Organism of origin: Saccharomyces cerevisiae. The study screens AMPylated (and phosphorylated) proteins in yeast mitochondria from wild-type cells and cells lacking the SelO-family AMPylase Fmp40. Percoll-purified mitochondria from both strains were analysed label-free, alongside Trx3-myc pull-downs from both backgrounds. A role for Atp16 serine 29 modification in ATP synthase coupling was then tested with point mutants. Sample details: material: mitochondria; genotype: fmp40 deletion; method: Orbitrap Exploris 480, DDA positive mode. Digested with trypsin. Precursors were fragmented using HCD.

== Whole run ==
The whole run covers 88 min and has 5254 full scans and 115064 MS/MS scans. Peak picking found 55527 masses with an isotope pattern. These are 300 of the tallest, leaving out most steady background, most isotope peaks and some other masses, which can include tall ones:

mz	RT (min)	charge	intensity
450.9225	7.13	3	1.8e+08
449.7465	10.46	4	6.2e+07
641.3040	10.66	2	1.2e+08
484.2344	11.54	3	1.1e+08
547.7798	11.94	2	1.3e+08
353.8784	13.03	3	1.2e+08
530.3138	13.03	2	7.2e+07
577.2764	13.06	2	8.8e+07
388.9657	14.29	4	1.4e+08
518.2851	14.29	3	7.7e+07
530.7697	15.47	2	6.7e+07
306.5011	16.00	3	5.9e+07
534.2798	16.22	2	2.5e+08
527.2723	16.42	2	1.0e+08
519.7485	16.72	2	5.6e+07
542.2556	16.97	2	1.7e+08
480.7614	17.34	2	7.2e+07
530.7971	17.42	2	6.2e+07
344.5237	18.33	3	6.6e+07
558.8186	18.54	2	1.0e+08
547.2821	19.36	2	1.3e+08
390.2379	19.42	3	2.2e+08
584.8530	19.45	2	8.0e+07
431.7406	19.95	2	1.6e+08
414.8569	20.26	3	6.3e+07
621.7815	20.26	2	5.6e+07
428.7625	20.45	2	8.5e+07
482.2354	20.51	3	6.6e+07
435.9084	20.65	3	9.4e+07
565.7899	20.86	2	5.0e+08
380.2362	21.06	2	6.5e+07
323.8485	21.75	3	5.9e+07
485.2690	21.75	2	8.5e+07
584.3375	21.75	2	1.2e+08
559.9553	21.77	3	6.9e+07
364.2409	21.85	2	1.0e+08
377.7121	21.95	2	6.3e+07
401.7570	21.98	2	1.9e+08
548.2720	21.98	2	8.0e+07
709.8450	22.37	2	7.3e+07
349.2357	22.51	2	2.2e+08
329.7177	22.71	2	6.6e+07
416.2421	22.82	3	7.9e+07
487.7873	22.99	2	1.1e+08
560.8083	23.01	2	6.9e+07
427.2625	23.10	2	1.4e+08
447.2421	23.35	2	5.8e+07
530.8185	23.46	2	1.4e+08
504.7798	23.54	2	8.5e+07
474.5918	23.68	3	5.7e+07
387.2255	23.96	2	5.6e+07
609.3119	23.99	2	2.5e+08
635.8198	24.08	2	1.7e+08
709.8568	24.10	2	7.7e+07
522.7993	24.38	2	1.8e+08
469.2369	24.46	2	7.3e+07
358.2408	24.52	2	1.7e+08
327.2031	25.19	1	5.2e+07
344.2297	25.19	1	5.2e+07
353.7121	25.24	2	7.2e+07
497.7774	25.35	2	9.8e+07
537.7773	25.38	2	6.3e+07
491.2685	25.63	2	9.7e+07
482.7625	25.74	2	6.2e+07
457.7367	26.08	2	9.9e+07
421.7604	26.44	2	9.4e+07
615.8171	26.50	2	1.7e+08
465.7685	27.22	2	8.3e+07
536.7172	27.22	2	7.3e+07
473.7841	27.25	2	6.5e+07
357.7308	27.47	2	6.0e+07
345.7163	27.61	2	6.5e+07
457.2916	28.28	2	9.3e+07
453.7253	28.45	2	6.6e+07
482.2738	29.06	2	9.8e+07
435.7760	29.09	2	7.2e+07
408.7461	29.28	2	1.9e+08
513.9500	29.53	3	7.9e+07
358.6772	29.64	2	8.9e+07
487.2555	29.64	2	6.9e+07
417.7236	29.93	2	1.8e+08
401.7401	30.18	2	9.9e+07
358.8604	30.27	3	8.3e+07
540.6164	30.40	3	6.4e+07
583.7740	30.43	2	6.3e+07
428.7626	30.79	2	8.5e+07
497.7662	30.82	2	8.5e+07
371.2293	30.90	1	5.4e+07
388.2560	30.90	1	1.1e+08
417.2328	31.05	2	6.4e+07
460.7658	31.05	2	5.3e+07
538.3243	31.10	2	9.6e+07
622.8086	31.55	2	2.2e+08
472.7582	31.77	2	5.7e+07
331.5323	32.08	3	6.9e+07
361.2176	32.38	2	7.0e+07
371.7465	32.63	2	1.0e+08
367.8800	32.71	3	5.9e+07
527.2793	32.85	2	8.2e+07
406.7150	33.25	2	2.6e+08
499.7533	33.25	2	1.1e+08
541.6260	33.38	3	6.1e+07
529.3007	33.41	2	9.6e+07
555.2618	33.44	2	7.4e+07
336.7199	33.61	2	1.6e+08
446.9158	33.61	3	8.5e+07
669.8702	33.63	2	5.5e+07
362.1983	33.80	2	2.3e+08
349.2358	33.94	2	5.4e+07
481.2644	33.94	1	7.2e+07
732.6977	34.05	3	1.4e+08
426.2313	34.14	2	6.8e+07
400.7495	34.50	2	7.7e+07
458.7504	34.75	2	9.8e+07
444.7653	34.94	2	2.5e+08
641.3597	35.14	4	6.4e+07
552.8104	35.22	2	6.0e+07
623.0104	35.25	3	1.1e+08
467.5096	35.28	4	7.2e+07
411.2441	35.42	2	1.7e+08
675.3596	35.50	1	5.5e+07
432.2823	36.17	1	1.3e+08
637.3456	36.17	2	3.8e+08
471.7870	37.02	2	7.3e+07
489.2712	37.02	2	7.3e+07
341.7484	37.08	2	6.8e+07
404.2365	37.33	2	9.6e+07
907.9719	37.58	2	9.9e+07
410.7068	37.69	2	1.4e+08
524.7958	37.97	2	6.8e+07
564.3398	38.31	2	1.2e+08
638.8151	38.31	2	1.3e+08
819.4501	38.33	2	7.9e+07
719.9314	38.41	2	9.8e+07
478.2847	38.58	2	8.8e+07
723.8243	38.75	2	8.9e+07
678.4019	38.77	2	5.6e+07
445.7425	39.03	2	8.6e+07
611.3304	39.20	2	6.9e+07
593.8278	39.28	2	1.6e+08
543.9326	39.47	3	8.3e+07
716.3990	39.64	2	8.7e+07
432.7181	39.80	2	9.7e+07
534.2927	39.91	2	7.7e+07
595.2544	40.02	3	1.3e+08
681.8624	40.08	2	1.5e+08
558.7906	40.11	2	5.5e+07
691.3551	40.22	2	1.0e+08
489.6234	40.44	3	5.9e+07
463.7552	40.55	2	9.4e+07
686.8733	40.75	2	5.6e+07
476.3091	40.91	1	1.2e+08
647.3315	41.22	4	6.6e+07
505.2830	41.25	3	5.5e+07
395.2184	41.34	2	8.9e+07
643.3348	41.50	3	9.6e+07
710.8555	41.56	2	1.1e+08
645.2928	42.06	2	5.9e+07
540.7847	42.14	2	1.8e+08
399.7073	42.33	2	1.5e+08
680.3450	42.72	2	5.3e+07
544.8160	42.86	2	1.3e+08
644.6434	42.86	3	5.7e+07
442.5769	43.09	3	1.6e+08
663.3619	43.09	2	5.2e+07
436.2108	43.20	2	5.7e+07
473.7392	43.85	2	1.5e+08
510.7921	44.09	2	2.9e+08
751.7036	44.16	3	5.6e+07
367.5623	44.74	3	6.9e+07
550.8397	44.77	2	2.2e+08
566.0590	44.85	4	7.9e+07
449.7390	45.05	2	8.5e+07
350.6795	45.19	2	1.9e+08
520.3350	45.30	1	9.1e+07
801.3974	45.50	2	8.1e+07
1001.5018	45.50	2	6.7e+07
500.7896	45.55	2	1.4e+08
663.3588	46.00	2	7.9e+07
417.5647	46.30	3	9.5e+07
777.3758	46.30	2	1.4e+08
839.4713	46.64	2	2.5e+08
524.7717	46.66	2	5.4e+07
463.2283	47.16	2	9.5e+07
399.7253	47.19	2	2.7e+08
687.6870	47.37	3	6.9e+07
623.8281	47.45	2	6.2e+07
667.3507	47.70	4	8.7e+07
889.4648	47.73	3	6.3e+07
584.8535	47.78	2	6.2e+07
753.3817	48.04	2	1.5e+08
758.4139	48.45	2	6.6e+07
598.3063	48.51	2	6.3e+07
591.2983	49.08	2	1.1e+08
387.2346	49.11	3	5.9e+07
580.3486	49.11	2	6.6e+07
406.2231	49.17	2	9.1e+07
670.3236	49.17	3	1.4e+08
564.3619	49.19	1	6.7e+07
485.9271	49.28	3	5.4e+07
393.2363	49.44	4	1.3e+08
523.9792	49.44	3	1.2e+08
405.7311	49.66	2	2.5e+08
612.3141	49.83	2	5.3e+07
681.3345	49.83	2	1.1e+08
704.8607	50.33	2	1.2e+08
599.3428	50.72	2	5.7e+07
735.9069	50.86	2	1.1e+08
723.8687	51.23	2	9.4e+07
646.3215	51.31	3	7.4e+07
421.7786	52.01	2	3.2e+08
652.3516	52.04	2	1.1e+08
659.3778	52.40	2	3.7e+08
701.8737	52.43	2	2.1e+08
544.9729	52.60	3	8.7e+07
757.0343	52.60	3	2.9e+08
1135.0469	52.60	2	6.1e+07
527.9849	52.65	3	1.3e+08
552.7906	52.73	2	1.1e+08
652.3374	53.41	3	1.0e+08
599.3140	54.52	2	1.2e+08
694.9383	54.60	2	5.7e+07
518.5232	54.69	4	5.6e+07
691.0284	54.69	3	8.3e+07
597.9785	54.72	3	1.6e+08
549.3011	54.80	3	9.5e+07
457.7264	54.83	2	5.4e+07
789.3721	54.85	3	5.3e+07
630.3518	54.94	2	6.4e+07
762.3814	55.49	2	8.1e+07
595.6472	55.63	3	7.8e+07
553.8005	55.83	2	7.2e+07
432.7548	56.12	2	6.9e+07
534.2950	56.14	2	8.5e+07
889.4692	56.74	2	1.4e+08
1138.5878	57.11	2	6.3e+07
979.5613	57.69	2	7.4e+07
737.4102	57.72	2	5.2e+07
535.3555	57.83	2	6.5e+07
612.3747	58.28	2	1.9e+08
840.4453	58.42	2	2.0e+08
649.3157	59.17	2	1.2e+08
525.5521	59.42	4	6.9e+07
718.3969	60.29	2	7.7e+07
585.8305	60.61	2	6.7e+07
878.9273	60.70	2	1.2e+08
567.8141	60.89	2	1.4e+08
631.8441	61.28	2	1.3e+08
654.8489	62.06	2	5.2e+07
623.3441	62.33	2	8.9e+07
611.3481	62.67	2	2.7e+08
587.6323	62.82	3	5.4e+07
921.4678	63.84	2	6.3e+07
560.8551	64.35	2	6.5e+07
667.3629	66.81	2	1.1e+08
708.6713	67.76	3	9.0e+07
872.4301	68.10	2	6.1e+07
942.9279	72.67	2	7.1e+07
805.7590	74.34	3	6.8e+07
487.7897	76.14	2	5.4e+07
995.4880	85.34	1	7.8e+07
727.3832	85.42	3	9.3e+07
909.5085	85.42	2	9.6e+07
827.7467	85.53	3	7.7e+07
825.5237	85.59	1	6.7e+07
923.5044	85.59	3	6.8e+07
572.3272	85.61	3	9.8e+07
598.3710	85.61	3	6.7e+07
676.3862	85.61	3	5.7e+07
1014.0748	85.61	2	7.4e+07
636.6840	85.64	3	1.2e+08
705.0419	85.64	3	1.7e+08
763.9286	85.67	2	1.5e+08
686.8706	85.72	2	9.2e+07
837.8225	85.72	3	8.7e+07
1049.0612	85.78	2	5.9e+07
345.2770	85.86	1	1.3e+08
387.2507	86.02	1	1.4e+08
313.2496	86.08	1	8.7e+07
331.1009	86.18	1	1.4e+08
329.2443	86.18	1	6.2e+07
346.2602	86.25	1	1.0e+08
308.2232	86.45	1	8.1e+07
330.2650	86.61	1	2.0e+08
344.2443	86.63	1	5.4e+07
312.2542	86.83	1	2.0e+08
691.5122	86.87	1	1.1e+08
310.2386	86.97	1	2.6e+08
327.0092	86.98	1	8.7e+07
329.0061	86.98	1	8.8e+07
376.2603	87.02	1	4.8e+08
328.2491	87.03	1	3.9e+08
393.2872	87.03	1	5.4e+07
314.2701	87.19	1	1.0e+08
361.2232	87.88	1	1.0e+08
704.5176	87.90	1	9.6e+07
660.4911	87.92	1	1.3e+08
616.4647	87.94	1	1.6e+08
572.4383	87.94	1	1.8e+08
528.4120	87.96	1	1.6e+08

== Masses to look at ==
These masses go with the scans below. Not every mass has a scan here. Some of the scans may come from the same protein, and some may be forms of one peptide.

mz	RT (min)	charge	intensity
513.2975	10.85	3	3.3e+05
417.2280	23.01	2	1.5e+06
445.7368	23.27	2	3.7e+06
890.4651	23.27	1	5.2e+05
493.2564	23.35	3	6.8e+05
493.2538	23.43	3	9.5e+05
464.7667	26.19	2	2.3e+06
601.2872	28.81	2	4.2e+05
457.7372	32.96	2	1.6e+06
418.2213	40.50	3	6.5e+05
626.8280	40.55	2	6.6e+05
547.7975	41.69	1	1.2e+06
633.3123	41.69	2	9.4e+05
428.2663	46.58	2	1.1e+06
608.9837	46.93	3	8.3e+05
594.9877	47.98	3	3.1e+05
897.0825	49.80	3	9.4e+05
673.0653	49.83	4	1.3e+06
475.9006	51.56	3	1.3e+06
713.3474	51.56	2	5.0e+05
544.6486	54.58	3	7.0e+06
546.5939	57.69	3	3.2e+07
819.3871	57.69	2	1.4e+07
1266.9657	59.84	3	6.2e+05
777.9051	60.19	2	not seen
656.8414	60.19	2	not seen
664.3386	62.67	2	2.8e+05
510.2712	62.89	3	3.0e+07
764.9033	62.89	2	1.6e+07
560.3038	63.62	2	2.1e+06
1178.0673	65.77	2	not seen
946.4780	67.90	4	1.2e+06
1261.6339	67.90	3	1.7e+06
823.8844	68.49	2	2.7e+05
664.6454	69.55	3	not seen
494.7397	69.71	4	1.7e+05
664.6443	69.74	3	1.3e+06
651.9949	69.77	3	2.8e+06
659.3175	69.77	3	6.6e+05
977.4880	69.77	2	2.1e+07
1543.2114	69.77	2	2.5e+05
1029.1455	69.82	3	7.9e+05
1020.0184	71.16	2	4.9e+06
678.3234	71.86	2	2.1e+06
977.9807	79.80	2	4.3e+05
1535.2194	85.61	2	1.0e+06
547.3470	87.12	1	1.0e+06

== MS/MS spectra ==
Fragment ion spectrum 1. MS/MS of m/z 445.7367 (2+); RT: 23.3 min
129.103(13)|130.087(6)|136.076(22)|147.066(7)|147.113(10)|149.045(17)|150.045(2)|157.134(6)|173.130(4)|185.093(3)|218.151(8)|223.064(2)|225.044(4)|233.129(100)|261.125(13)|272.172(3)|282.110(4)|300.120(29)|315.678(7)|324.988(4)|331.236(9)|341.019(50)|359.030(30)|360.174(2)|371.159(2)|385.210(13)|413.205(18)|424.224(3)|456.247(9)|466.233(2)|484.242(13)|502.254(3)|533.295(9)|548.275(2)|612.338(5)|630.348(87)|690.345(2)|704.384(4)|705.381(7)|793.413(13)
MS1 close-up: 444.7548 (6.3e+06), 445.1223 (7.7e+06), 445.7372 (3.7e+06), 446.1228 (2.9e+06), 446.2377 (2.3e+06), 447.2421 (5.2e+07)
Marked peaks:
- 233.129: a2
- 630.348: y6
- 300.120: int PSD
- 136.076: imm. Y
- 413.205: int PSDL
- 484.242: int PSDLA
- 793.413: y7
- 261.125: b2
- 129.103: y1-H2O
- 147.113: y1
- 533.295: y5
- 331.236: y3
- 218.151: y2
- 315.678: y6++
- 130.087: y1-NH3
- 612.338: y6-H2O
- 282.110: int PSD-H2O
- 185.093: int PS
Matches:
1) PYPSDLAK [99%]

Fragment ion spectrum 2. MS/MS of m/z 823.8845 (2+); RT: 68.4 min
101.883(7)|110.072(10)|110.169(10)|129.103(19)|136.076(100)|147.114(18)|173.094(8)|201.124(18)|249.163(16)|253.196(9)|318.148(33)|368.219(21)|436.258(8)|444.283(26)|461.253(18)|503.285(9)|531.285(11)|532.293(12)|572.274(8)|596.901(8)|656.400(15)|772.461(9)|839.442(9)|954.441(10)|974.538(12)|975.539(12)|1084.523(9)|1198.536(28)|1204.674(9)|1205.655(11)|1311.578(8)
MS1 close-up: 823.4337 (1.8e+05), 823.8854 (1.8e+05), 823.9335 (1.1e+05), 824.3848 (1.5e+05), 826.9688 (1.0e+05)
Marked peaks:
- 136.076: imm. Y
- 318.148: b3-H2O
- 1198.536: y9
- 129.103: y1-H2O
- 461.253: y3
- 147.114: y1
- 532.293: y4
- 954.441: y7
- 173.094: b2
Matches:
1) ATYIDEMYQAWQK [99%]

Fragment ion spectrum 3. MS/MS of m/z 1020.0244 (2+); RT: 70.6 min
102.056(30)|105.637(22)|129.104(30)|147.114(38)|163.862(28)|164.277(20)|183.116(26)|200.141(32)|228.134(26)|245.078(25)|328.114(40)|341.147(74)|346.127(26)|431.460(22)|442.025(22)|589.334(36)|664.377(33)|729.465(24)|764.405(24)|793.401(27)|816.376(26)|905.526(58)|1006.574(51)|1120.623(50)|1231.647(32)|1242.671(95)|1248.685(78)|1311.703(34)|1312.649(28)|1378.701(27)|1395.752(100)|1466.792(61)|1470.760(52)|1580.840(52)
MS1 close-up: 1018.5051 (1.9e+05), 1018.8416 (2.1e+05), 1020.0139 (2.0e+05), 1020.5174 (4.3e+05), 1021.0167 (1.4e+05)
Marked peaks:
- 1395.752: y12
- 1248.685: y11
- 1466.792: y13
- 905.526: y8
- 1580.840: y14
- 1006.574: y9
- 1120.623: y10
- 328.114: b3-H2O
- 664.377: y5
- 1231.647: y11-NH3
- 102.056: a1
- 1378.701: y12-NH3
- 346.127: b3
- 245.078: b2
Matches:
1) EDTINAFQNTGALTLQFR [90%]

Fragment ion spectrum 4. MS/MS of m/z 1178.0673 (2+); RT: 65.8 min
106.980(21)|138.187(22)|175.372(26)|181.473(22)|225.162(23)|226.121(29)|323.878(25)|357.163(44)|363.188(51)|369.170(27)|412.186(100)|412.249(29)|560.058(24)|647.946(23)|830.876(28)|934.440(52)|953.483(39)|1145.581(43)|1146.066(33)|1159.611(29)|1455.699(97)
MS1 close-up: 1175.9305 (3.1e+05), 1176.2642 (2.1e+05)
Marked peaks:
- 412.186: int PQAD
- 1455.699: y12
- 363.188: y3
- 953.483: y8
Matches:
1) VGISMPQADPNYQGTWFVSEK selected as M+1 [60%]

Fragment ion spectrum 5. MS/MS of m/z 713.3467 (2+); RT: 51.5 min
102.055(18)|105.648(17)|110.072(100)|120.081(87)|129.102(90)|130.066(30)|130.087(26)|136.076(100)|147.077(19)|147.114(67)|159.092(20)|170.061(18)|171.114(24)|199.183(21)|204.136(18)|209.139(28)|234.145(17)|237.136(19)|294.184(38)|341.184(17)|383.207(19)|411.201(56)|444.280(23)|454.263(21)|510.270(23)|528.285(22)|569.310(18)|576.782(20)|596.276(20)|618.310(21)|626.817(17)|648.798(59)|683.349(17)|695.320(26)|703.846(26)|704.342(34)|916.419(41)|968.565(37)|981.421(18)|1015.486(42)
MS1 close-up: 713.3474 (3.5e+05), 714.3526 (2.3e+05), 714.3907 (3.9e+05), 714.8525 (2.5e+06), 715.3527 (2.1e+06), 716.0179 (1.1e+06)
Marked peaks:
- 110.072: imm. H
- 136.076: imm. Y
- 129.102: y1-H2O
- 120.081: imm. F
- 147.114: y1
- 411.201: b4
- 1015.486: y8
- 916.419: y7
- 294.184: y2
- 704.342: prec-H2O++
- 209.139: int VH-CO
- 130.087: y1-NH3
- 510.270: b5
- 528.285: y4
- 576.782: y9++
- 159.092: imm. W
- 147.077: a2
- 237.136: int VH
- 383.207: a4
Matches:
1) SSVHVSWDAYFK [99%]

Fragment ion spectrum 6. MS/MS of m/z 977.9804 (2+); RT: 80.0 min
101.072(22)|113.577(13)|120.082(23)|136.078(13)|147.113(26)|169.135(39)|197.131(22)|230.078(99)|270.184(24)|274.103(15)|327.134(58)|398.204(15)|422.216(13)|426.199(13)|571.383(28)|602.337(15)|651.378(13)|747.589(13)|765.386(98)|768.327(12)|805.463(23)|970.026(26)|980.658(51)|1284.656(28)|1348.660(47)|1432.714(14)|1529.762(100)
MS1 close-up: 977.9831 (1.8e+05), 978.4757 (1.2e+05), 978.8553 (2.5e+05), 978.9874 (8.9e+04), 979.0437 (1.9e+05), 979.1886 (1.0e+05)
Marked peaks:
- 1529.762: y13
- 230.078: b2
- 765.386: y13++
- 327.134: b3
- 169.135: int PV-CO
- 147.113: y1
- 120.082: imm. F
- 197.131: int PV
- 398.204: a4
- 1432.714: y12
- 136.078: imm. Y
- 426.199: b4
- 651.378: int PPELTL
Matches:
1) NN(deam)PVPPELTLDYYGFSK [45%]
2) N(deam)NPVPPELTLDYYGFSK [40%]
Localization is not certain.

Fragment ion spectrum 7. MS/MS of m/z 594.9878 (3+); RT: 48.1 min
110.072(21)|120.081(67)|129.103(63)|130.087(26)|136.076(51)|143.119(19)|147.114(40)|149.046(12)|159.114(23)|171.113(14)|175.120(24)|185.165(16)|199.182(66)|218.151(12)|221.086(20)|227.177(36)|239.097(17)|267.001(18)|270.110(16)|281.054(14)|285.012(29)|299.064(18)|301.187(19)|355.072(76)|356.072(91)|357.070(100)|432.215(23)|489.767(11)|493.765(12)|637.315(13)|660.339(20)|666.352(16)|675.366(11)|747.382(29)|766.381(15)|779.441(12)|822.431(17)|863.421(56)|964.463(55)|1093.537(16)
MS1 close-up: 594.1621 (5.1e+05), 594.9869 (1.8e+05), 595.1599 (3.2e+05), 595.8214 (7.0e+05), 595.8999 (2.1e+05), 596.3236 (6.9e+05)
Marked peaks:
- 120.081: imm. F
- 129.103: y1-H2O
- 147.114: y1
- 747.382: b7
- 130.087: y1-NH3
- 660.339: b12++
- 666.352: y6
- 218.151: y2
- 493.765: b9-H2O++
- 779.441: y7
Matches:
1) RLGGFTDKEISDVFAK [90%]

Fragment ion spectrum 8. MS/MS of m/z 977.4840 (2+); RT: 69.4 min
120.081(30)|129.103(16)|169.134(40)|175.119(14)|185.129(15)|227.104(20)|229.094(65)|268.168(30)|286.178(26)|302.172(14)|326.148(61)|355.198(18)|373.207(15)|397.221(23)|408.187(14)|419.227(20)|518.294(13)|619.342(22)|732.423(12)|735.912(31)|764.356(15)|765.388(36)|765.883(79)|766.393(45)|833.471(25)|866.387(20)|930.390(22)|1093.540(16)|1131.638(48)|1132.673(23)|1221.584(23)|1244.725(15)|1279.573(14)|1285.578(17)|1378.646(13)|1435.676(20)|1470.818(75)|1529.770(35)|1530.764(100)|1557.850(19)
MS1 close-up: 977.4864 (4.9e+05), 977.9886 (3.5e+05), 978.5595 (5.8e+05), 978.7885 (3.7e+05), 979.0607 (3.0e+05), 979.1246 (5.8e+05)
Marked peaks:
- 229.094: b2
- 326.148: b3
- 765.388: y13++
- 1529.770: y13
- 120.081: imm. F
- 1093.540: y9
- 129.103: y1-H2O
- 764.356: y6
- 408.187: b4-NH3
Matches:
1) NNPVPPELTLDYYGFSK [90%]

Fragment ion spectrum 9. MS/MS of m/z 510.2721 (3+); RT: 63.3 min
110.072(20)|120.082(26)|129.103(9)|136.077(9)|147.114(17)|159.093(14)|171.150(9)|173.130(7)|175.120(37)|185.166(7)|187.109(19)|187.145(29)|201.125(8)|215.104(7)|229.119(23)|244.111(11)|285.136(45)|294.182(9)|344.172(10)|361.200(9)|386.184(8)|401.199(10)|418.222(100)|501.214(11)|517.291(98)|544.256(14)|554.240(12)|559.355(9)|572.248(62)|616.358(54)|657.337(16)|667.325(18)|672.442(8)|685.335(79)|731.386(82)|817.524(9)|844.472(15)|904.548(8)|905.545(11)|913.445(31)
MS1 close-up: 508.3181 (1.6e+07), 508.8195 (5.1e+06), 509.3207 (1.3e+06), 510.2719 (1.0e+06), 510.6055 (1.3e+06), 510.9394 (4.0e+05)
Marked peaks:
- 418.222: y3
- 517.291: y4
- 731.386: y6
- 685.335: b6
- 572.248: b5
- 616.358: y5
- 285.136: b2
- 175.120: y1
- 913.445: b8
- 120.082: imm. F
- 229.119: int ID
- 110.072: imm. H
- 187.109: int DV-CO
- 667.325: b6-H2O
- 657.337: a6
- 844.472: y7
- 544.256: a5
- 159.093: imm. W
- 554.240: b5-H2O
- 501.214: b4
- 244.111: int GW
- 401.199: y3-NH3
- 344.172: y2-NH3
- 361.200: y2
- 386.184: b3
- 201.125: int ID-CO
- 215.104: int DV
Matches:
1) FHTDAIIDVVGWR [99%]

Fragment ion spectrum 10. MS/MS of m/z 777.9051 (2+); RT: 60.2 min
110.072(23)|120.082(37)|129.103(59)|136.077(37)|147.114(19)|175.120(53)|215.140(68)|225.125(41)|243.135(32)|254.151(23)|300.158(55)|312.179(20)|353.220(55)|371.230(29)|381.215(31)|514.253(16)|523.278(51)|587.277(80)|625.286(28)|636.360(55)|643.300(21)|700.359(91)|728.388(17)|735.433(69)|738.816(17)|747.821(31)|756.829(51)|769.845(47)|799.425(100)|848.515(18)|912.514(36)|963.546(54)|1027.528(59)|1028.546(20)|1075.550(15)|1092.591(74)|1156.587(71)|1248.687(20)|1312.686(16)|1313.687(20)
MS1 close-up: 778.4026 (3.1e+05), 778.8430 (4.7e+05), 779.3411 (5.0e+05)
Marked peaks:
- 799.425: y7
- 700.359: y6
- 587.277: y5
- 1092.591: y10-CH4SO
- 1156.587: y10
- 735.433: y7-CH4SO
- 215.140: a2
- 1027.528: y9
- 300.158: b3
- 636.360: y6-CH4SO
- 963.546: y9-CH4SO
- 175.120: y1
- 523.278: y5-CH4SO
- 225.125: b2-H2O
- 912.514: y8
- 243.135: b2
- 381.215: b4-H2O
- 625.286: b6-H2O
- 110.072: imm. H
- 643.300: b6
- 312.179: y2
- 1313.687: y12 M+1
- 848.515: y8-CH4SO
- 1312.686: y12
Matches:
1) ELGVEDIVLGM(ox)AHR [99%]

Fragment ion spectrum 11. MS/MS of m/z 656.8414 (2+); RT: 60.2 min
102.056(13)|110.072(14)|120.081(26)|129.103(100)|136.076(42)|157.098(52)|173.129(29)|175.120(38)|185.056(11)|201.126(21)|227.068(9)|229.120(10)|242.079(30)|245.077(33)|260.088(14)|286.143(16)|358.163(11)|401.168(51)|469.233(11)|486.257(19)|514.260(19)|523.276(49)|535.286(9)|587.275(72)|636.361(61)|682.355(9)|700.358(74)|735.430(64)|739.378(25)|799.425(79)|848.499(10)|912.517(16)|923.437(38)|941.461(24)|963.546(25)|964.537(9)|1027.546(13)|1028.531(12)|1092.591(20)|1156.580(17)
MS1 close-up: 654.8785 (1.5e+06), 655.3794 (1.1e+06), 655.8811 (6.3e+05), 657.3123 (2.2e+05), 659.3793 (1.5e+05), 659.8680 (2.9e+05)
Compared with scan 10, this peptide measures about 242.13 Da lighter. Shared peaks include that scan's y1, y5, y6, y7, y8, y9 and y10. Moved by the same mass: scan 10's b6 to 401.168 (b4 here).
Marked peaks:
- 129.103: a2
- 799.425: y7
- 700.358: y6
- 587.275: y5
- 735.430: y7-CH4SO
- 636.361: y6-CH4SO
- 157.098: b2
- 401.168: b4
- 523.276: y5-CH4SO
- 175.120: y1
- 245.077: int ED
- 963.546: y9-CH4SO
- 201.126: int VE-CO
- 1092.591: y10-CH4SO
- 514.260: b5
- 486.257: a5
- 1156.580: y10
- 912.517: y8
- 286.143: b3
- 110.072: imm. H
- 1027.546: y9
- 102.056: imm. E
- 358.163: int EDI
- 229.120: int VE
- 227.068: int ED-H2O
Matches:
1) GVEDIVLGM(ox)AHR [99%]

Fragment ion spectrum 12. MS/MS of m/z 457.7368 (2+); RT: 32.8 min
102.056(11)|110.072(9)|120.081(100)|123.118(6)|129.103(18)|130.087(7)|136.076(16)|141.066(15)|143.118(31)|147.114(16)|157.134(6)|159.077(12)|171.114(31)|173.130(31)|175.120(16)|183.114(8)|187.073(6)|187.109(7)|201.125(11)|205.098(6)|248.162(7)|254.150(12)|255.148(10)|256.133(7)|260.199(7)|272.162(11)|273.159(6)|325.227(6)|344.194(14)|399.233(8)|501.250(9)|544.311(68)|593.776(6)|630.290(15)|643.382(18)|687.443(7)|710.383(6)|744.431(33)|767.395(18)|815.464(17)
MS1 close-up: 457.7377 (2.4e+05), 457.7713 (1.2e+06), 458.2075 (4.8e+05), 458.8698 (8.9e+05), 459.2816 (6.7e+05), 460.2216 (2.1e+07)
Marked peaks:
- 120.081: imm. F
- 129.103: y1-H2O
- 767.395: y7
- 147.114: y1
- 102.056: imm. E
- 130.087: y1-NH3
- 248.162: y2
- 205.098: b2
- 710.383: y6
Matches:
1) FGSFEVTK [99%]

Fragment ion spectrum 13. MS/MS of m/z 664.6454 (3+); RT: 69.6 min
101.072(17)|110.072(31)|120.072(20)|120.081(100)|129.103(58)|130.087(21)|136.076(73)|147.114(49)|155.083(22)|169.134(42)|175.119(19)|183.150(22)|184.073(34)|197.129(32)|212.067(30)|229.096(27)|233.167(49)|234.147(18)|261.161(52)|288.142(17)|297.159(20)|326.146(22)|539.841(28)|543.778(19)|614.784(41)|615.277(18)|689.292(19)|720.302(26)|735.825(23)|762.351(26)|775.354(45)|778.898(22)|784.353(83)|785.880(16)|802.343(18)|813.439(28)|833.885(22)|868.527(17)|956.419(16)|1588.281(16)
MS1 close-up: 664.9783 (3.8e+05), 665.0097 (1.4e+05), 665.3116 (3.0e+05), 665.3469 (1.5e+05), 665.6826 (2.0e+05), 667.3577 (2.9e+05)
Marked peaks:
- 120.081: imm. F
- 784.353: y13++
- 136.076: imm. Y
- 129.103: y1-H2O
- 147.114: y1
- 775.354: y13-H2O++
- 169.134: int PV-CO
- 197.129: int PV
- 212.067: b2-NH3
- 229.096: b2
- 735.825: y12++
- 326.146: b3
- 833.885: y14++
- 130.087: y1-NH3
- 234.147: y2
Matches:
1) NNPVPPELTLDYYGFSK with a potassium ion in place of a proton (+37.956 Da); the site is not settled [40%]

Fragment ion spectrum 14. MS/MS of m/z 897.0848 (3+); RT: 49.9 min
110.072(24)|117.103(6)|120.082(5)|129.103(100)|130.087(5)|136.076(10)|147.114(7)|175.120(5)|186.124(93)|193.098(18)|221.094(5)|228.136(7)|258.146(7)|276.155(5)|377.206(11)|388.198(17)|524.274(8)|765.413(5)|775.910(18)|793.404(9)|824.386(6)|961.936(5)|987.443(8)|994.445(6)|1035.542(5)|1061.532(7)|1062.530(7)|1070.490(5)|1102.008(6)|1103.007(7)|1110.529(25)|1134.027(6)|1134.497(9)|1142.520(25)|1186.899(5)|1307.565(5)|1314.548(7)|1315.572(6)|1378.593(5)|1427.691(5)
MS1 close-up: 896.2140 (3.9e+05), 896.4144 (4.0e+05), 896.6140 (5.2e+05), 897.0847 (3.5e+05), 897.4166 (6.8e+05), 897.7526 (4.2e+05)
Marked peaks:
- 129.103: y1-H2O
- 1110.529: y20-CH4SO++
- 1142.520: y20++
- 110.072: imm. H
- 193.098: a2
- 388.198: b4-H2O
- 377.206: y3
- 136.076: imm. Y
- 1134.497: y9
- 987.443: y8
- 524.274: y4
- 228.136: int LGG
- 1314.548: y11-CH4SO
- 147.114: y1
- 1062.530: b11 M+1
- 258.146: y2-H2O
- 1061.532: b11
- 1134.027: y20-NH3++
- 824.386: y7
- 130.087: y1-NH3
- 221.094: b2
- 1070.490: y9-CH4SO
- 120.082: imm. F
- 276.155: y2
- 961.936: b18++
Matches:
1) GYGKPSLGGPFHLEDM(ox)YGNEFTEK [90%]

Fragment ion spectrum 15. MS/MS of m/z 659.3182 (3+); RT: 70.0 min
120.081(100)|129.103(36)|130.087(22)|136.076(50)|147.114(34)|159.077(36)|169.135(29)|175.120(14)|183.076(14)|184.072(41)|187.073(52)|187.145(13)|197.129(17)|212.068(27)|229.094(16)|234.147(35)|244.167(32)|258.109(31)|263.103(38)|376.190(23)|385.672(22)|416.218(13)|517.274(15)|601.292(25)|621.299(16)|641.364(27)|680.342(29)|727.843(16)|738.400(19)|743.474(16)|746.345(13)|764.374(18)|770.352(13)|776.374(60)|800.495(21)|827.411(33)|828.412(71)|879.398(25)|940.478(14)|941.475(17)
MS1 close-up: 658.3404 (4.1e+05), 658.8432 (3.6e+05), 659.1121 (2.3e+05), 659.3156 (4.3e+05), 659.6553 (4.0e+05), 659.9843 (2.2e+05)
Relative to scan 8, the neutral mass is about 21.98 Da heavier. Shared peaks include scan 8's b2 and y6. Shifted by that mass, divided by the ion's charge: that scan's y13++ to 776.374.
Marked peaks:
- 120.081: imm. F
- 776.374: y13++
- 136.076: imm. Y
- 129.103: y1-H2O
- 234.147: y2
- 147.114: y1
- 212.068: b2-NH3
- 879.398: y7
- 601.292: y5
- 130.087: y1-NH3
- 764.374: y6
- 727.843: y12++
- 229.094: b2
- 746.345: y6-H2O
- 770.352: b7
Matches:
1) NNPVPPELTLDYYGFSK with a sodium ion in place of a proton (+21.982 Da); the site is not settled [90%]

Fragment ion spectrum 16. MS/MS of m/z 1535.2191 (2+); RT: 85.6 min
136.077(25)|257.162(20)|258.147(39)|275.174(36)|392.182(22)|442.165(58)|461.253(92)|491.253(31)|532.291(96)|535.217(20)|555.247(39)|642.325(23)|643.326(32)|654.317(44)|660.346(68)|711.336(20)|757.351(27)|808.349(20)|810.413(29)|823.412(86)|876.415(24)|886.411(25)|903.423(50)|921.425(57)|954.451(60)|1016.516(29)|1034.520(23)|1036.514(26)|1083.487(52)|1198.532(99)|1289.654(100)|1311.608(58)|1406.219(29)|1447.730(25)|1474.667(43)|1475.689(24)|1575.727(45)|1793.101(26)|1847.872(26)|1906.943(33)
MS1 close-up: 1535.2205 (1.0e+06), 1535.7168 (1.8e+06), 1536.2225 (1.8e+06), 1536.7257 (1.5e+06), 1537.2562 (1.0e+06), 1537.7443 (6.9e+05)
Against scan 2, the neutral mass is about 1422.67 Da heavier. Shared peaks include scan 2's y3, y4, y7 and y9.
Marked peaks:
- 1198.532: y9
- 532.291: y4
- 461.253: y3
- 823.412: y6
- 660.346: y5
- 954.451: y7
- 1311.608: y10
- 921.425: b9
- 1083.487: y8
- 903.423: b9-H2O
- 1575.727: y12
- 1474.667: y11
- 258.147: y2-NH3
- 275.174: y2
- 643.326: y5-NH3
- 1016.516: b10-H2O
- 757.351: b8-NH3
- 136.077: imm. Y
- 1034.520: b10
- 392.182: int YID
- 257.162: y2-H2O
Matches:
1) LATTGTDNFLSTSNATYIDEMYQAWQK [99%]

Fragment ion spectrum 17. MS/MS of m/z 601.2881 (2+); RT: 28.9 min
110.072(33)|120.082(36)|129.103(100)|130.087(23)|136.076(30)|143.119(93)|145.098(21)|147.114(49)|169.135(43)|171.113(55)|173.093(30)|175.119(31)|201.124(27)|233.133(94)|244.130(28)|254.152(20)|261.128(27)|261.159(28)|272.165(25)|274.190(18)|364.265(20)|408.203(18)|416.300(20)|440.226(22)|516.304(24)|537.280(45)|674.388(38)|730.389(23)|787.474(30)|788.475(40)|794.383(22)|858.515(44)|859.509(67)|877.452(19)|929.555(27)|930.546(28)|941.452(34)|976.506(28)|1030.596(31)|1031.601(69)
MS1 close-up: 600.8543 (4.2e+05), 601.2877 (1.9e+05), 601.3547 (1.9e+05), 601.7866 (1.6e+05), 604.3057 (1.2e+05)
Marked peaks:
- 129.103: y1-H2O
- 233.133: a2
- 147.114: y1
- 120.082: imm. F
- 941.452: y8
- 261.159: y2
- 244.130: y2-NH3
- 261.128: b2
- 130.087: y1-NH3
- 794.383: y7
- 877.452: y8-CH4SO
- 408.203: b3
Matches:
1) M(ox)LFTAM(ox)DVNK [90%]

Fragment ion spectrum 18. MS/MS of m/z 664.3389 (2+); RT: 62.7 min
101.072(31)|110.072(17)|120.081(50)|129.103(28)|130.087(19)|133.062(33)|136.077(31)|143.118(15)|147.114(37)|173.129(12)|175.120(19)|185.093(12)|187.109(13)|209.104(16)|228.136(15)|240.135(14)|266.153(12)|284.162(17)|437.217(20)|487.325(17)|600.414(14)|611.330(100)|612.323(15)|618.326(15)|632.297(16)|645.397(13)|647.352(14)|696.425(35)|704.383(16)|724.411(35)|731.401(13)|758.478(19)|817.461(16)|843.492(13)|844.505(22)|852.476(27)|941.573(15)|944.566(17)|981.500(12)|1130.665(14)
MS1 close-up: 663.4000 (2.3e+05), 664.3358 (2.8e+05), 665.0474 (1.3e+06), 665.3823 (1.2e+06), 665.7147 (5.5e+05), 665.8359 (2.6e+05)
Marked peaks:
- 120.081: imm. F
- 133.062: y1
- 437.217: b4
- 110.072: imm. H
- 817.461: b8
- 704.383: b7
- 209.104: b2
- 647.352: b6
Matches:
1) AHIDPLGISFGSN [99%]

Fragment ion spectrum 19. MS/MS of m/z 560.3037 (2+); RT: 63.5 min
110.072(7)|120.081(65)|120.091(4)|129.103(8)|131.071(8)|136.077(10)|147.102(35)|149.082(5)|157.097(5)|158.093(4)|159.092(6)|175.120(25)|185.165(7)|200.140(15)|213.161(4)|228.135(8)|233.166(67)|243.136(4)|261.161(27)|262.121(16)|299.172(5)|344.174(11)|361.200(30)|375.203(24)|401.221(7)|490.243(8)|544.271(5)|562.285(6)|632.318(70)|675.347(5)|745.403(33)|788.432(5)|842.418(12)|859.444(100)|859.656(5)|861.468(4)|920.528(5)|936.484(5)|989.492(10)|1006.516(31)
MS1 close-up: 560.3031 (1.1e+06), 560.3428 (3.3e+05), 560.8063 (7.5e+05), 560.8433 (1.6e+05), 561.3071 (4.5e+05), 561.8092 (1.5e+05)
Marked peaks:
- 859.444: y7
- 632.318: y5
- 233.166: a2
- 120.081: imm. F
- 745.403: y6
- 1006.516: y8
- 361.200: y2
- 261.161: b2
- 175.120: y1
- 375.203: b3
- 262.121: int FN
- 200.140: int NL-CO
- 842.418: y7-NH3
- 344.174: y2-NH3
- 989.492: y8-NH3
- 228.135: int NL
- 490.243: y3
- 159.092: imm. W
- 299.172: int NLA
- 158.093: y1-NH3
Matches:
1) IFNLAAEWR [99%]

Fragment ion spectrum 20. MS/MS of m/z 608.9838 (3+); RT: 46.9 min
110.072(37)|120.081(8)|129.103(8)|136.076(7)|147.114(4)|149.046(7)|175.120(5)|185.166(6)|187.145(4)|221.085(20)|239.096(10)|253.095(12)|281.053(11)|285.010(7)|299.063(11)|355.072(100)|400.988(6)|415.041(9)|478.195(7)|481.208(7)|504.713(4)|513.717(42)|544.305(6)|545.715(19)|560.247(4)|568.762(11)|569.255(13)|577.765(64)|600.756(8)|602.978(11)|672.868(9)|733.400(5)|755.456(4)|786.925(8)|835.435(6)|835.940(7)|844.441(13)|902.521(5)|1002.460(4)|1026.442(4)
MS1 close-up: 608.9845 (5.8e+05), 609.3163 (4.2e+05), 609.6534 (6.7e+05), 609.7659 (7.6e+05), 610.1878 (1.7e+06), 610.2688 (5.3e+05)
Marked peaks:
- 110.072: imm. H
- 844.441: y15++
- 253.095: b2
- 602.978: prec-H2O+++
- 672.868: y12++
- 786.925: y14++
- 835.940: y15-NH3++
- 481.208: b4
- 835.435: y15-H2O++
- 175.120: y1
Matches:
1) HDLDKEINLGPGILPR and a calcium ion in place of two protons (+37.947 Da), position not fixed by the fragments [40%]

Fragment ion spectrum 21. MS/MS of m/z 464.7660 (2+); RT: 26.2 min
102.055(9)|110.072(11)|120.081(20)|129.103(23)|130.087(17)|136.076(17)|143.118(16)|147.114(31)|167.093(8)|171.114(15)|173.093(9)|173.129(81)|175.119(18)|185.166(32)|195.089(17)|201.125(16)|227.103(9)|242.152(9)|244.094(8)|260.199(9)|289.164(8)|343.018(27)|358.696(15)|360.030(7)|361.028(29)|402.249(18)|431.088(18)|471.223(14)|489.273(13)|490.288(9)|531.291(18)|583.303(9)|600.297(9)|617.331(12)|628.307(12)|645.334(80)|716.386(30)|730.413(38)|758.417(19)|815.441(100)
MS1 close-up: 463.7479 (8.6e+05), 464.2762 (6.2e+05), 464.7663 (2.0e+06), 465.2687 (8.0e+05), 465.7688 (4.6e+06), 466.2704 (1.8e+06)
Marked peaks:
- 815.441: y7
- 645.334: y5
- 758.417: y6
- 175.119: y1
- 402.249: y3
- 531.291: y4
- 143.118: a2
- 171.114: b2
- 471.223: int NEIN
- 628.307: y5-NH3
- 102.055: imm. E
- 289.164: y2
Matches:
1) IGINEINR [99%]

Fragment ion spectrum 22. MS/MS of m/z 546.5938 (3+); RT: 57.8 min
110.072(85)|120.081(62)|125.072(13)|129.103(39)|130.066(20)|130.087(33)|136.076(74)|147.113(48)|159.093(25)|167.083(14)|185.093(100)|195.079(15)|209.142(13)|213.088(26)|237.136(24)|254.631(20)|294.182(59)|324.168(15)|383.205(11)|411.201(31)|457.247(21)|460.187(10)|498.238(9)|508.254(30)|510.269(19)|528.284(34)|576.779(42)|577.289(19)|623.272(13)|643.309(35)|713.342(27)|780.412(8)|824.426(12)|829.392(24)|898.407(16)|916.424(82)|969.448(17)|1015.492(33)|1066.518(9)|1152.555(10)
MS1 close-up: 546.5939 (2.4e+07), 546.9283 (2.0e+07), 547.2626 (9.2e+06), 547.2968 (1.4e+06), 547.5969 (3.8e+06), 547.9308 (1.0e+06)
Compared with scan 5, this peptide measures about 212.08 Da heavier. Recurring here: that scan's y1, y2, y4, y7, y8 and y9++.
Marked peaks:
- 185.093: a2
- 110.072: imm. H
- 916.424: y7
- 136.076: imm. Y
- 120.081: imm. F
- 294.182: y2
- 147.113: y1
- 576.779: y9++
- 129.103: y1-H2O
- 643.309: y5
- 528.284: y4
- 130.087: y1-NH3
- 1015.492: y8
- 411.201: int SSVH
- 508.254: y8++
- 713.342: y12++
- 213.088: b2
- 159.093: imm. W
- 237.136: int VH
- 829.392: y6
- 457.247: y3
- 898.407: y7-H2O
- 324.168: int SVH
- 195.079: b2-H2O
- 209.142: int VH-CO
- 1152.555: y9
- 460.187: int SWDA
- 498.238: b9++
Matches:
1) DPSSVHVSWDAYFK [99%]

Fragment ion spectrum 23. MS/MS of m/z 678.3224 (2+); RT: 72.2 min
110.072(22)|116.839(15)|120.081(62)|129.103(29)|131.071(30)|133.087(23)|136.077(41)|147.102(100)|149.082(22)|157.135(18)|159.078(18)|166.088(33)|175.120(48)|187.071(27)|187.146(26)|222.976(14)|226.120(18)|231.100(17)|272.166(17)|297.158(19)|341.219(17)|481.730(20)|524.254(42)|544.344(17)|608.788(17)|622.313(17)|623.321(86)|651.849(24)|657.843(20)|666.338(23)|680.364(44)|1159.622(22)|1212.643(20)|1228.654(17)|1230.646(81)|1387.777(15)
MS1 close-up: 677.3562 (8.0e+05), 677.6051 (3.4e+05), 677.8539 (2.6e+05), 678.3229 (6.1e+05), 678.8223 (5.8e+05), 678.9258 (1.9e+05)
Marked peaks: no assignments
Matches: unidentified

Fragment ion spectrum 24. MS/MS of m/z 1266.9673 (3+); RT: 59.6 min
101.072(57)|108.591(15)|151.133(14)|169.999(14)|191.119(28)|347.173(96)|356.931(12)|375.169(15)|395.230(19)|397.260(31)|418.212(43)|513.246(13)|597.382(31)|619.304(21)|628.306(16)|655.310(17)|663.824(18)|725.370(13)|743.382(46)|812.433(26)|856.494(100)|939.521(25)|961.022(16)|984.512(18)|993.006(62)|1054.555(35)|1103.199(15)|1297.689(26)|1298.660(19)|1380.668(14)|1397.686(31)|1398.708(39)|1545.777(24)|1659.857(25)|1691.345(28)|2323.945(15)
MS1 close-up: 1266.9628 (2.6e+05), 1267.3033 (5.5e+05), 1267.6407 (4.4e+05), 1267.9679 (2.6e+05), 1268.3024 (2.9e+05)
Marked peaks:
- 347.173: b3
- 993.006: y19++
- 101.072: imm. Q
- 418.212: b4
- 1398.708: y13
- 1054.555: y9
- 597.382: y5
- 397.260: y3
- 191.119: a2
- 1691.345: y33++
- 1297.689: y12
- 812.433: b8
- 939.521: y8
- 1545.777: y14
- 395.230: int PPSI
- 984.512: y19-NH3++
Matches:
1) AFQAPPSISNFPQGTEAAPLGTAM(ox)TGSVDENVSIHLK [90%]

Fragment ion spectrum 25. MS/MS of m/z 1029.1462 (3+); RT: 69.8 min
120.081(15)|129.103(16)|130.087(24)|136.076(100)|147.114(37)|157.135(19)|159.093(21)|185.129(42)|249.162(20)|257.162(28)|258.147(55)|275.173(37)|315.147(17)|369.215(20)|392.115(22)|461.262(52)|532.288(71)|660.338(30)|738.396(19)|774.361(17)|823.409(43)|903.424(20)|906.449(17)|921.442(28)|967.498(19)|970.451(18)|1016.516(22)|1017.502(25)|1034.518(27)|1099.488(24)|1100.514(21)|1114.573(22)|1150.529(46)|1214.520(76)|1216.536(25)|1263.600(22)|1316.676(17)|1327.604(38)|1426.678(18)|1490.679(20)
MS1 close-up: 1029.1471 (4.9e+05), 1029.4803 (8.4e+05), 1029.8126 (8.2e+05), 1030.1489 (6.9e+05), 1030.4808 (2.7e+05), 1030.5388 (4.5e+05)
Relative to scan 16, the neutral mass is about 15.99 Da heavier. The peaks in common include scan 16's b9, b10, y2, y4, y5 and y6. Moved by the same mass: scan 16's y7 to 970.451, y8 to 1099.488, y9 to 1214.520, y10 to 1327.604, y11 to 1490.679.
Marked peaks:
- 136.076: imm. Y
- 1214.520: y9
- 532.288: y4
- 258.147: y2-NH3
- 823.409: y6
- 185.129: b2
- 1327.604: y10
- 147.114: y1
- 275.173: y2
- 660.338: y5
- 921.442: b9
- 257.162: y2-H2O
- 1034.518: b10
- 1017.502: b10-NH3
- 130.087: y1-NH3
- 1099.488: y8
- 1016.516: b10-H2O
- 392.115: int DEM(ox)
- 1263.600: y10-CH4SO
- 159.093: imm. W
- 903.424: b9-H2O
- 1490.679: y11
- 369.215: b4-H2O
- 157.135: a2
- 970.451: y7
- 1426.678: y11-CH4SO
- 906.449: y7-CH4SO
- 315.147: int WQ
- 774.361: b8
- 129.103: y1-H2O
- 120.081: imm. F
Matches:
1) LATTGTDNFLSTSNATYIDEM(ox)YQAWQK [99%]

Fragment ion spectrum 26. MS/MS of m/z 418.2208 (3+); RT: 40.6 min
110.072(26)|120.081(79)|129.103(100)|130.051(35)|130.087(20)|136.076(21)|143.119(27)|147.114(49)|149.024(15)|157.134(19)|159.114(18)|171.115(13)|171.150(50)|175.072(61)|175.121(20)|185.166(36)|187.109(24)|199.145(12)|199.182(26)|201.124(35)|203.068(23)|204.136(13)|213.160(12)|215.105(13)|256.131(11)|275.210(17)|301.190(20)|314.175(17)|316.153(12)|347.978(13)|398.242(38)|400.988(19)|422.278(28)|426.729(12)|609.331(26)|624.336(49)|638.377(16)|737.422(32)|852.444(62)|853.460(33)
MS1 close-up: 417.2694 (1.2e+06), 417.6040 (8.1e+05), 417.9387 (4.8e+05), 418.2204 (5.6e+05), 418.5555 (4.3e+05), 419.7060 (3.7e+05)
Marked peaks:
- 129.103: y1-H2O
- 120.081: imm. F
- 852.444: y7
- 175.072: a2
- 624.336: y5
- 147.114: y1
- 737.422: y6
- 422.278: y3
- 203.068: b2
- 130.087: y1-NH3
- 275.210: y2
- 314.175: int VVD
- 316.153: int DLS
- 426.729: y7++
Matches:
1) DSVVDLSDFKK [99%]

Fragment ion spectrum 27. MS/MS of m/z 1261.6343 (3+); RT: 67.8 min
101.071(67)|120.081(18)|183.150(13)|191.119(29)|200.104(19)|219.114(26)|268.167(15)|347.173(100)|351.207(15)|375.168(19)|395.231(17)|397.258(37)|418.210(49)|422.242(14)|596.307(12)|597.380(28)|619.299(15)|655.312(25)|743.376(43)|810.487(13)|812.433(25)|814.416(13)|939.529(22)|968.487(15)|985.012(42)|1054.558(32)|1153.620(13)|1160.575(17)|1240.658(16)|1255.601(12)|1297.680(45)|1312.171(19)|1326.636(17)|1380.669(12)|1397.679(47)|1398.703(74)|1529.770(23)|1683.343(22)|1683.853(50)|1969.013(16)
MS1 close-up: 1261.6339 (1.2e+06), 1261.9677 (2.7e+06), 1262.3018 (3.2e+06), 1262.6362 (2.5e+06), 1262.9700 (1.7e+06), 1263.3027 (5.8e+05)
Compared with scan 24, the neutral mass is about 16.00 Da lighter. Recurring here: that scan's b3, b4, b8, y3, y5, y8, y9 and y12. Moved by the same mass, divided by the ion's charge: scan 24's y14 to 1529.770, y19++ to 985.012, y33++ to 1683.343.
Marked peaks:
- 347.173: b3
- 101.071: imm. Q
- 1683.853: y16-H2O
- 418.210: b4
- 1297.680: y12
- 985.012: y19++
- 397.258: y3
- 1054.558: y9
- 191.119: a2
- 597.380: y5
- 219.114: b2
- 812.433: b8
- 1529.770: y14
- 939.529: y8
- 1683.343: y33++
- 200.104: int QA
- 1312.171: y26++
- 120.081: imm. F
- 1160.575: b11
- 395.231: int PPSI
- 1969.013: y19
- 1240.658: y11
- 268.167: int PLG
- 810.487: y7
- 1153.620: y10
- 596.307: int PPSISN
Matches:
1) AFQAPPSISNFPQGTEAAPLGTAMTGSVDENVSIHLK [90%]

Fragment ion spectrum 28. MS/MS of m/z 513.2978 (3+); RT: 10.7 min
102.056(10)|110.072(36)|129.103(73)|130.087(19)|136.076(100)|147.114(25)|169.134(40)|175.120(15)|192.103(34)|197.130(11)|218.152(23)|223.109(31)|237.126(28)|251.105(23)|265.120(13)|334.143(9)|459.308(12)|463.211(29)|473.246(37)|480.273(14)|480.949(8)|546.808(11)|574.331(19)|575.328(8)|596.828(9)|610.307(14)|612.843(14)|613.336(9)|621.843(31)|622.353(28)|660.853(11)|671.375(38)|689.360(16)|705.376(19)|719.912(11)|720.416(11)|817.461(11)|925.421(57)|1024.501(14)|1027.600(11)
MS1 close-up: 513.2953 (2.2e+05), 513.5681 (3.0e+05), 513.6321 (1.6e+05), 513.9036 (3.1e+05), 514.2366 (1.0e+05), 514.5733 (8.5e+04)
Marked peaks:
- 169.134: a2
- 671.375: y13++
- 621.843: y12++
- 574.331: y5
- 689.360: y6
- 175.120: y1
- 612.843: y12-H2O++
- 480.273: y14+++
- 459.308: y4
- 720.416: y14++ M+1
- 1027.600: y9
- 817.461: y7
- 197.130: b2
- 719.912: y14++
- 613.336: y12-NH3++
Matches:
1) VPVGGTPIKDN(deam)GKVR [98%]

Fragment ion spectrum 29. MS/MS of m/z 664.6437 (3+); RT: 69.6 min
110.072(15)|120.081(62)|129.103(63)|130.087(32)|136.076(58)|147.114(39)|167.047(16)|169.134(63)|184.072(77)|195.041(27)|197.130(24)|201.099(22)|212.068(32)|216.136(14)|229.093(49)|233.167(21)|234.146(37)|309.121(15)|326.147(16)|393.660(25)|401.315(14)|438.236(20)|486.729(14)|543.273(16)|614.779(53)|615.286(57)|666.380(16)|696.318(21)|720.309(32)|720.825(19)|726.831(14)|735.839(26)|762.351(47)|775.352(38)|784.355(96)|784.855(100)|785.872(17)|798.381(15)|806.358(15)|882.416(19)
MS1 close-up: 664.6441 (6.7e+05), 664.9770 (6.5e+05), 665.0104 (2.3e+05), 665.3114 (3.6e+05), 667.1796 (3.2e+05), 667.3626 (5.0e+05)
Marked peaks:
- 784.855: y13++ M+1
- 784.355: y13++
- 169.134: int PV-CO
- 129.103: y1-H2O
- 120.081: imm. F
- 136.076: imm. Y
- 229.093: b2
- 147.114: y1
- 775.352: y13-H2O++
- 234.146: y2
- 212.068: b2-NH3
- 130.087: y1-NH3
- 735.839: y12++
- 197.130: int PV
- 201.099: a2
- 438.236: y4
- 882.416: y15++
- 326.147: b3
- 309.121: b3-NH3
- 726.831: y12-H2O++
- 216.136: y2-H2O
Matches:
1) NNPVPPELTLDYYGFSK and a calcium ion in place of two protons (+37.947 Da), position not fixed by the fragments [40%]

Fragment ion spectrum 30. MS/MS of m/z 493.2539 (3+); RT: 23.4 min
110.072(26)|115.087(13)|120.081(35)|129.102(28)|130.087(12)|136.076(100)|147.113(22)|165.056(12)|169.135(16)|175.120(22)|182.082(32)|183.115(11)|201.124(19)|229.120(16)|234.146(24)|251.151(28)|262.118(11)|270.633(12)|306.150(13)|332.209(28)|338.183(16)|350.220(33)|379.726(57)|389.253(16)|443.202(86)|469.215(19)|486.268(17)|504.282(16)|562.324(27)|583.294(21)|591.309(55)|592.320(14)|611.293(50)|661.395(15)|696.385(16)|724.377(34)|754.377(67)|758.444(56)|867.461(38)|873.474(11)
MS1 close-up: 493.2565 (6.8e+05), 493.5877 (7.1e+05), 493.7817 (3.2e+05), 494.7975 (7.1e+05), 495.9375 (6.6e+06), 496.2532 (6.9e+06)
Marked peaks:
- 136.076: imm. Y
- 443.202: b4
- 754.377: y6
- 591.309: y5
- 611.293: b6
- 867.461: y7
- 724.377: b7
- 175.120: y1
- 583.294: a6
- 486.268: y4-H2O
- 696.385: a7
- 504.282: y4
- 389.253: y3
- 306.150: b6++
- 270.633: b5++
- 262.118: b5-NH3++
Matches:
1) GRDNPALYSDTIR [99%]

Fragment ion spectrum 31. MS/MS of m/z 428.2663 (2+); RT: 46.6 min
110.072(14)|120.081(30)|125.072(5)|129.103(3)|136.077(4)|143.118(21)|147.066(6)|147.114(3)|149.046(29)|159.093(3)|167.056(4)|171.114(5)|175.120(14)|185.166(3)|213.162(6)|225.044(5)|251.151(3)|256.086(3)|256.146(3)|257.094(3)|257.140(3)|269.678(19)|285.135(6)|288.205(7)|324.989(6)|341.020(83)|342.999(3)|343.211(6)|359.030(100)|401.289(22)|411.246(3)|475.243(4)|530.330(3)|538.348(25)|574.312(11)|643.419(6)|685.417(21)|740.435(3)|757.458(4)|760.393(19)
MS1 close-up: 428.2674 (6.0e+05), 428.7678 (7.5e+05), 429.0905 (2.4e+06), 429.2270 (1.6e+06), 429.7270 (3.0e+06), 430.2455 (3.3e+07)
Marked peaks:
- 120.081: imm. F
- 538.348: y4
- 401.289: y3
- 143.118: a2
- 685.417: y5
- 269.678: y4++
- 175.120: y1
- 110.072: imm. H
- 288.205: y2
- 343.211: y5++
- 171.114: b2
Matches:
1) GLFHLLR [99%]

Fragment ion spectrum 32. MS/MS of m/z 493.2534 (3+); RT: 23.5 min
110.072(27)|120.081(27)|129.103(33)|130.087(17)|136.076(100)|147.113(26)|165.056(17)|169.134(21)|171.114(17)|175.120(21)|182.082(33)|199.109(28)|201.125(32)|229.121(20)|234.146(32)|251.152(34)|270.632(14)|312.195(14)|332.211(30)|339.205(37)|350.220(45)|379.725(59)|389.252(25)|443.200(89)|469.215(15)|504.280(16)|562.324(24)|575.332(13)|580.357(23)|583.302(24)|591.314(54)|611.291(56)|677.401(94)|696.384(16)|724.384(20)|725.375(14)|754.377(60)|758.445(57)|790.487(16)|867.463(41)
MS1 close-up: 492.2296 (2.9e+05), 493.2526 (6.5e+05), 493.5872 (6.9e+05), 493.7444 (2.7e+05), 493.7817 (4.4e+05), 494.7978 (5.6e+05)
The same precursor as scan 30 and at about the same time. The peaks in common include scan 30's b6, b7, y1, y3, y4, y5, y6 and y7.
Marked peaks:
- 136.076: imm. Y
- 443.200: b4
- 754.377: y6
- 611.291: b6
- 591.314: y5
- 867.463: y7
- 389.252: y3
- 583.302: a6
- 175.120: y1
- 724.384: b7
- 696.384: a7
- 504.280: y4
- 270.632: b5++
Matches:
1) GRDNPALYSDTIR [99%]

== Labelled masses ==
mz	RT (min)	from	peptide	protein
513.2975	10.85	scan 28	VPVGGTPIKDN(deam)GKVR	SCO1
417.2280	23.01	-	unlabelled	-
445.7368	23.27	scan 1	PYPSDLAK	KGD1
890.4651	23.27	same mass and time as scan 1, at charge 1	PYPSDLAK	KGD1
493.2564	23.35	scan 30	GRDNPALYSDTIR	a variant or close relative of SLM3
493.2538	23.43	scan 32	GRDNPALYSDTIR	a variant or close relative of SLM3
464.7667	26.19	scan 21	IGINEINR	SAL1
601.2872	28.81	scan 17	M(ox)LFTAM(ox)DVNK	SAL1
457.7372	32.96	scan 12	FGSFEVTK	SAL1
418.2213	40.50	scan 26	DSVVDLSDFKK	SAL1
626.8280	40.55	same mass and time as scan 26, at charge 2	DSVVDLSDFKK	SAL1
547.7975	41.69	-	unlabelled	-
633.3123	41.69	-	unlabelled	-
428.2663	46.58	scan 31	GLFHLLR	SLM3
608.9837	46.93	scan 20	HDLDKEINLGPGILPR and a calcium ion in place of two protons (+37.947 Da), position not fixed by the fragments (only a guess)	KGD1, if the peptide is right
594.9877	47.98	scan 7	RLGGFTDKEISDVFAK	GND1
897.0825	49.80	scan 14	GYGKPSLGGPFHLEDM(ox)YGNEFTEK	SCO1
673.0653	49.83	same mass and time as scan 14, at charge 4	GYGKPSLGGPFHLEDM(ox)YGNEFTEK	SCO1
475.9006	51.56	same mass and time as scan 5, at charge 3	SSVHVSWDAYFK	KGD1
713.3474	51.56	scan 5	SSVHVSWDAYFK	KGD1
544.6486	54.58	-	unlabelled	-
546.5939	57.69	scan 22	DPSSVHVSWDAYFK	KGD1
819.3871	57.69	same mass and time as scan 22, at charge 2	DPSSVHVSWDAYFK	KGD1
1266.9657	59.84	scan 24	AFQAPPSISNFPQGTEAAPLGTAM(ox)TGSVDENVSIHLK	KGD1
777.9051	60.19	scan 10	ELGVEDIVLGM(ox)AHR	KGD1
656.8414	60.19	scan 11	GVEDIVLGM(ox)AHR	KGD1
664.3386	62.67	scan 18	AHIDPLGISFGSN	KGD1
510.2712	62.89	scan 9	FHTDAIIDVVGWR	KGD1
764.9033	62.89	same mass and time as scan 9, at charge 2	FHTDAIIDVVGWR	KGD1
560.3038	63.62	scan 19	IFNLAAEWR	KGD1
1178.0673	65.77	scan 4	VGISMPQADPNYQGTWFVSEK selected as M+1 (uncertain)	SLM3, if the peptide is right
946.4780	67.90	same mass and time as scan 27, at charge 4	AFQAPPSISNFPQGTEAAPLGTAMTGSVDENVSIHLK	KGD1
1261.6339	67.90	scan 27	AFQAPPSISNFPQGTEAAPLGTAMTGSVDENVSIHLK	KGD1
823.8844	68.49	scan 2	ATYIDEMYQAWQK	KGD1
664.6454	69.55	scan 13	NNPVPPELTLDYYGFSK with a potassium ion in place of a proton (+37.956 Da); the site is not settled (only a guess)	KGD1, if the peptide is right
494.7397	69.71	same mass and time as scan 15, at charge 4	NNPVPPELTLDYYGFSK and a sodium ion in place of a proton (+21.982 Da), position not fixed by the fragments	KGD1
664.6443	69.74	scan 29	NNPVPPELTLDYYGFSK with a calcium ion in place of two protons (+37.947 Da); the site is not settled (only a guess)	KGD1, if the peptide is right
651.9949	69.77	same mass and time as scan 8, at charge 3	NNPVPPELTLDYYGFSK	KGD1
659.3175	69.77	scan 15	NNPVPPELTLDYYGFSK + a sodium ion in place of a proton (+21.982 Da) (site open)	KGD1
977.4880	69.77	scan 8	NNPVPPELTLDYYGFSK	KGD1
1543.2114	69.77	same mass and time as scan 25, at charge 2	LATTGTDNFLSTSNATYIDEM(ox)YQAWQK	KGD1
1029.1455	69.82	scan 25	LATTGTDNFLSTSNATYIDEM(ox)YQAWQK	KGD1
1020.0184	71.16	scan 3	EDTINAFQNTGALTLQFR	SLM3
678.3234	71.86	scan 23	unlabelled	-
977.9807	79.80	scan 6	NN(deam)PVPPELTLDYYGFSK (site uncertain)	KGD1
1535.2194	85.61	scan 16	LATTGTDNFLSTSNATYIDEMYQAWQK	KGD1
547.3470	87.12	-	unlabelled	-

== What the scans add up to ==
- Scans 1, 2, 5, 6, 8, 9, 10, 11, 15, 16, 18, 19, 22, 24, 25 and 27: 12 peptides of 2-oxoglutarate dehydrogenase, mitochondrial (KGD1, P20967). These scans cover residues 36-76, 88-124, 140-152, 154-170, 293-306, 454-461, 481-489 and 492-504 of its 1014 residues. Scans 13, 20 and 29 may belong here too.
- Scans 3, 30, 31 and 32: 3 peptides of Mitochondrial tRNA-specific 2-thiouridylase 1 (SLM3, Q12093) or of its close relatives. Scan 4 may belong here too.
- Scans 12, 17, 21 and 26: 4 peptides of Truncated non-functional calcium-binding mitochondrial carrier SAL1-1 (SAL1, D6W196). These scans cover residues 56-76, 100-107 and 323-330 of its 494 residues.
- Scans 14 and 28: 2 peptides of Protein SCO1, mitochondrial (SCO1, P23833). These scans cover residues 51-65 and 109-132 of its 295 residues.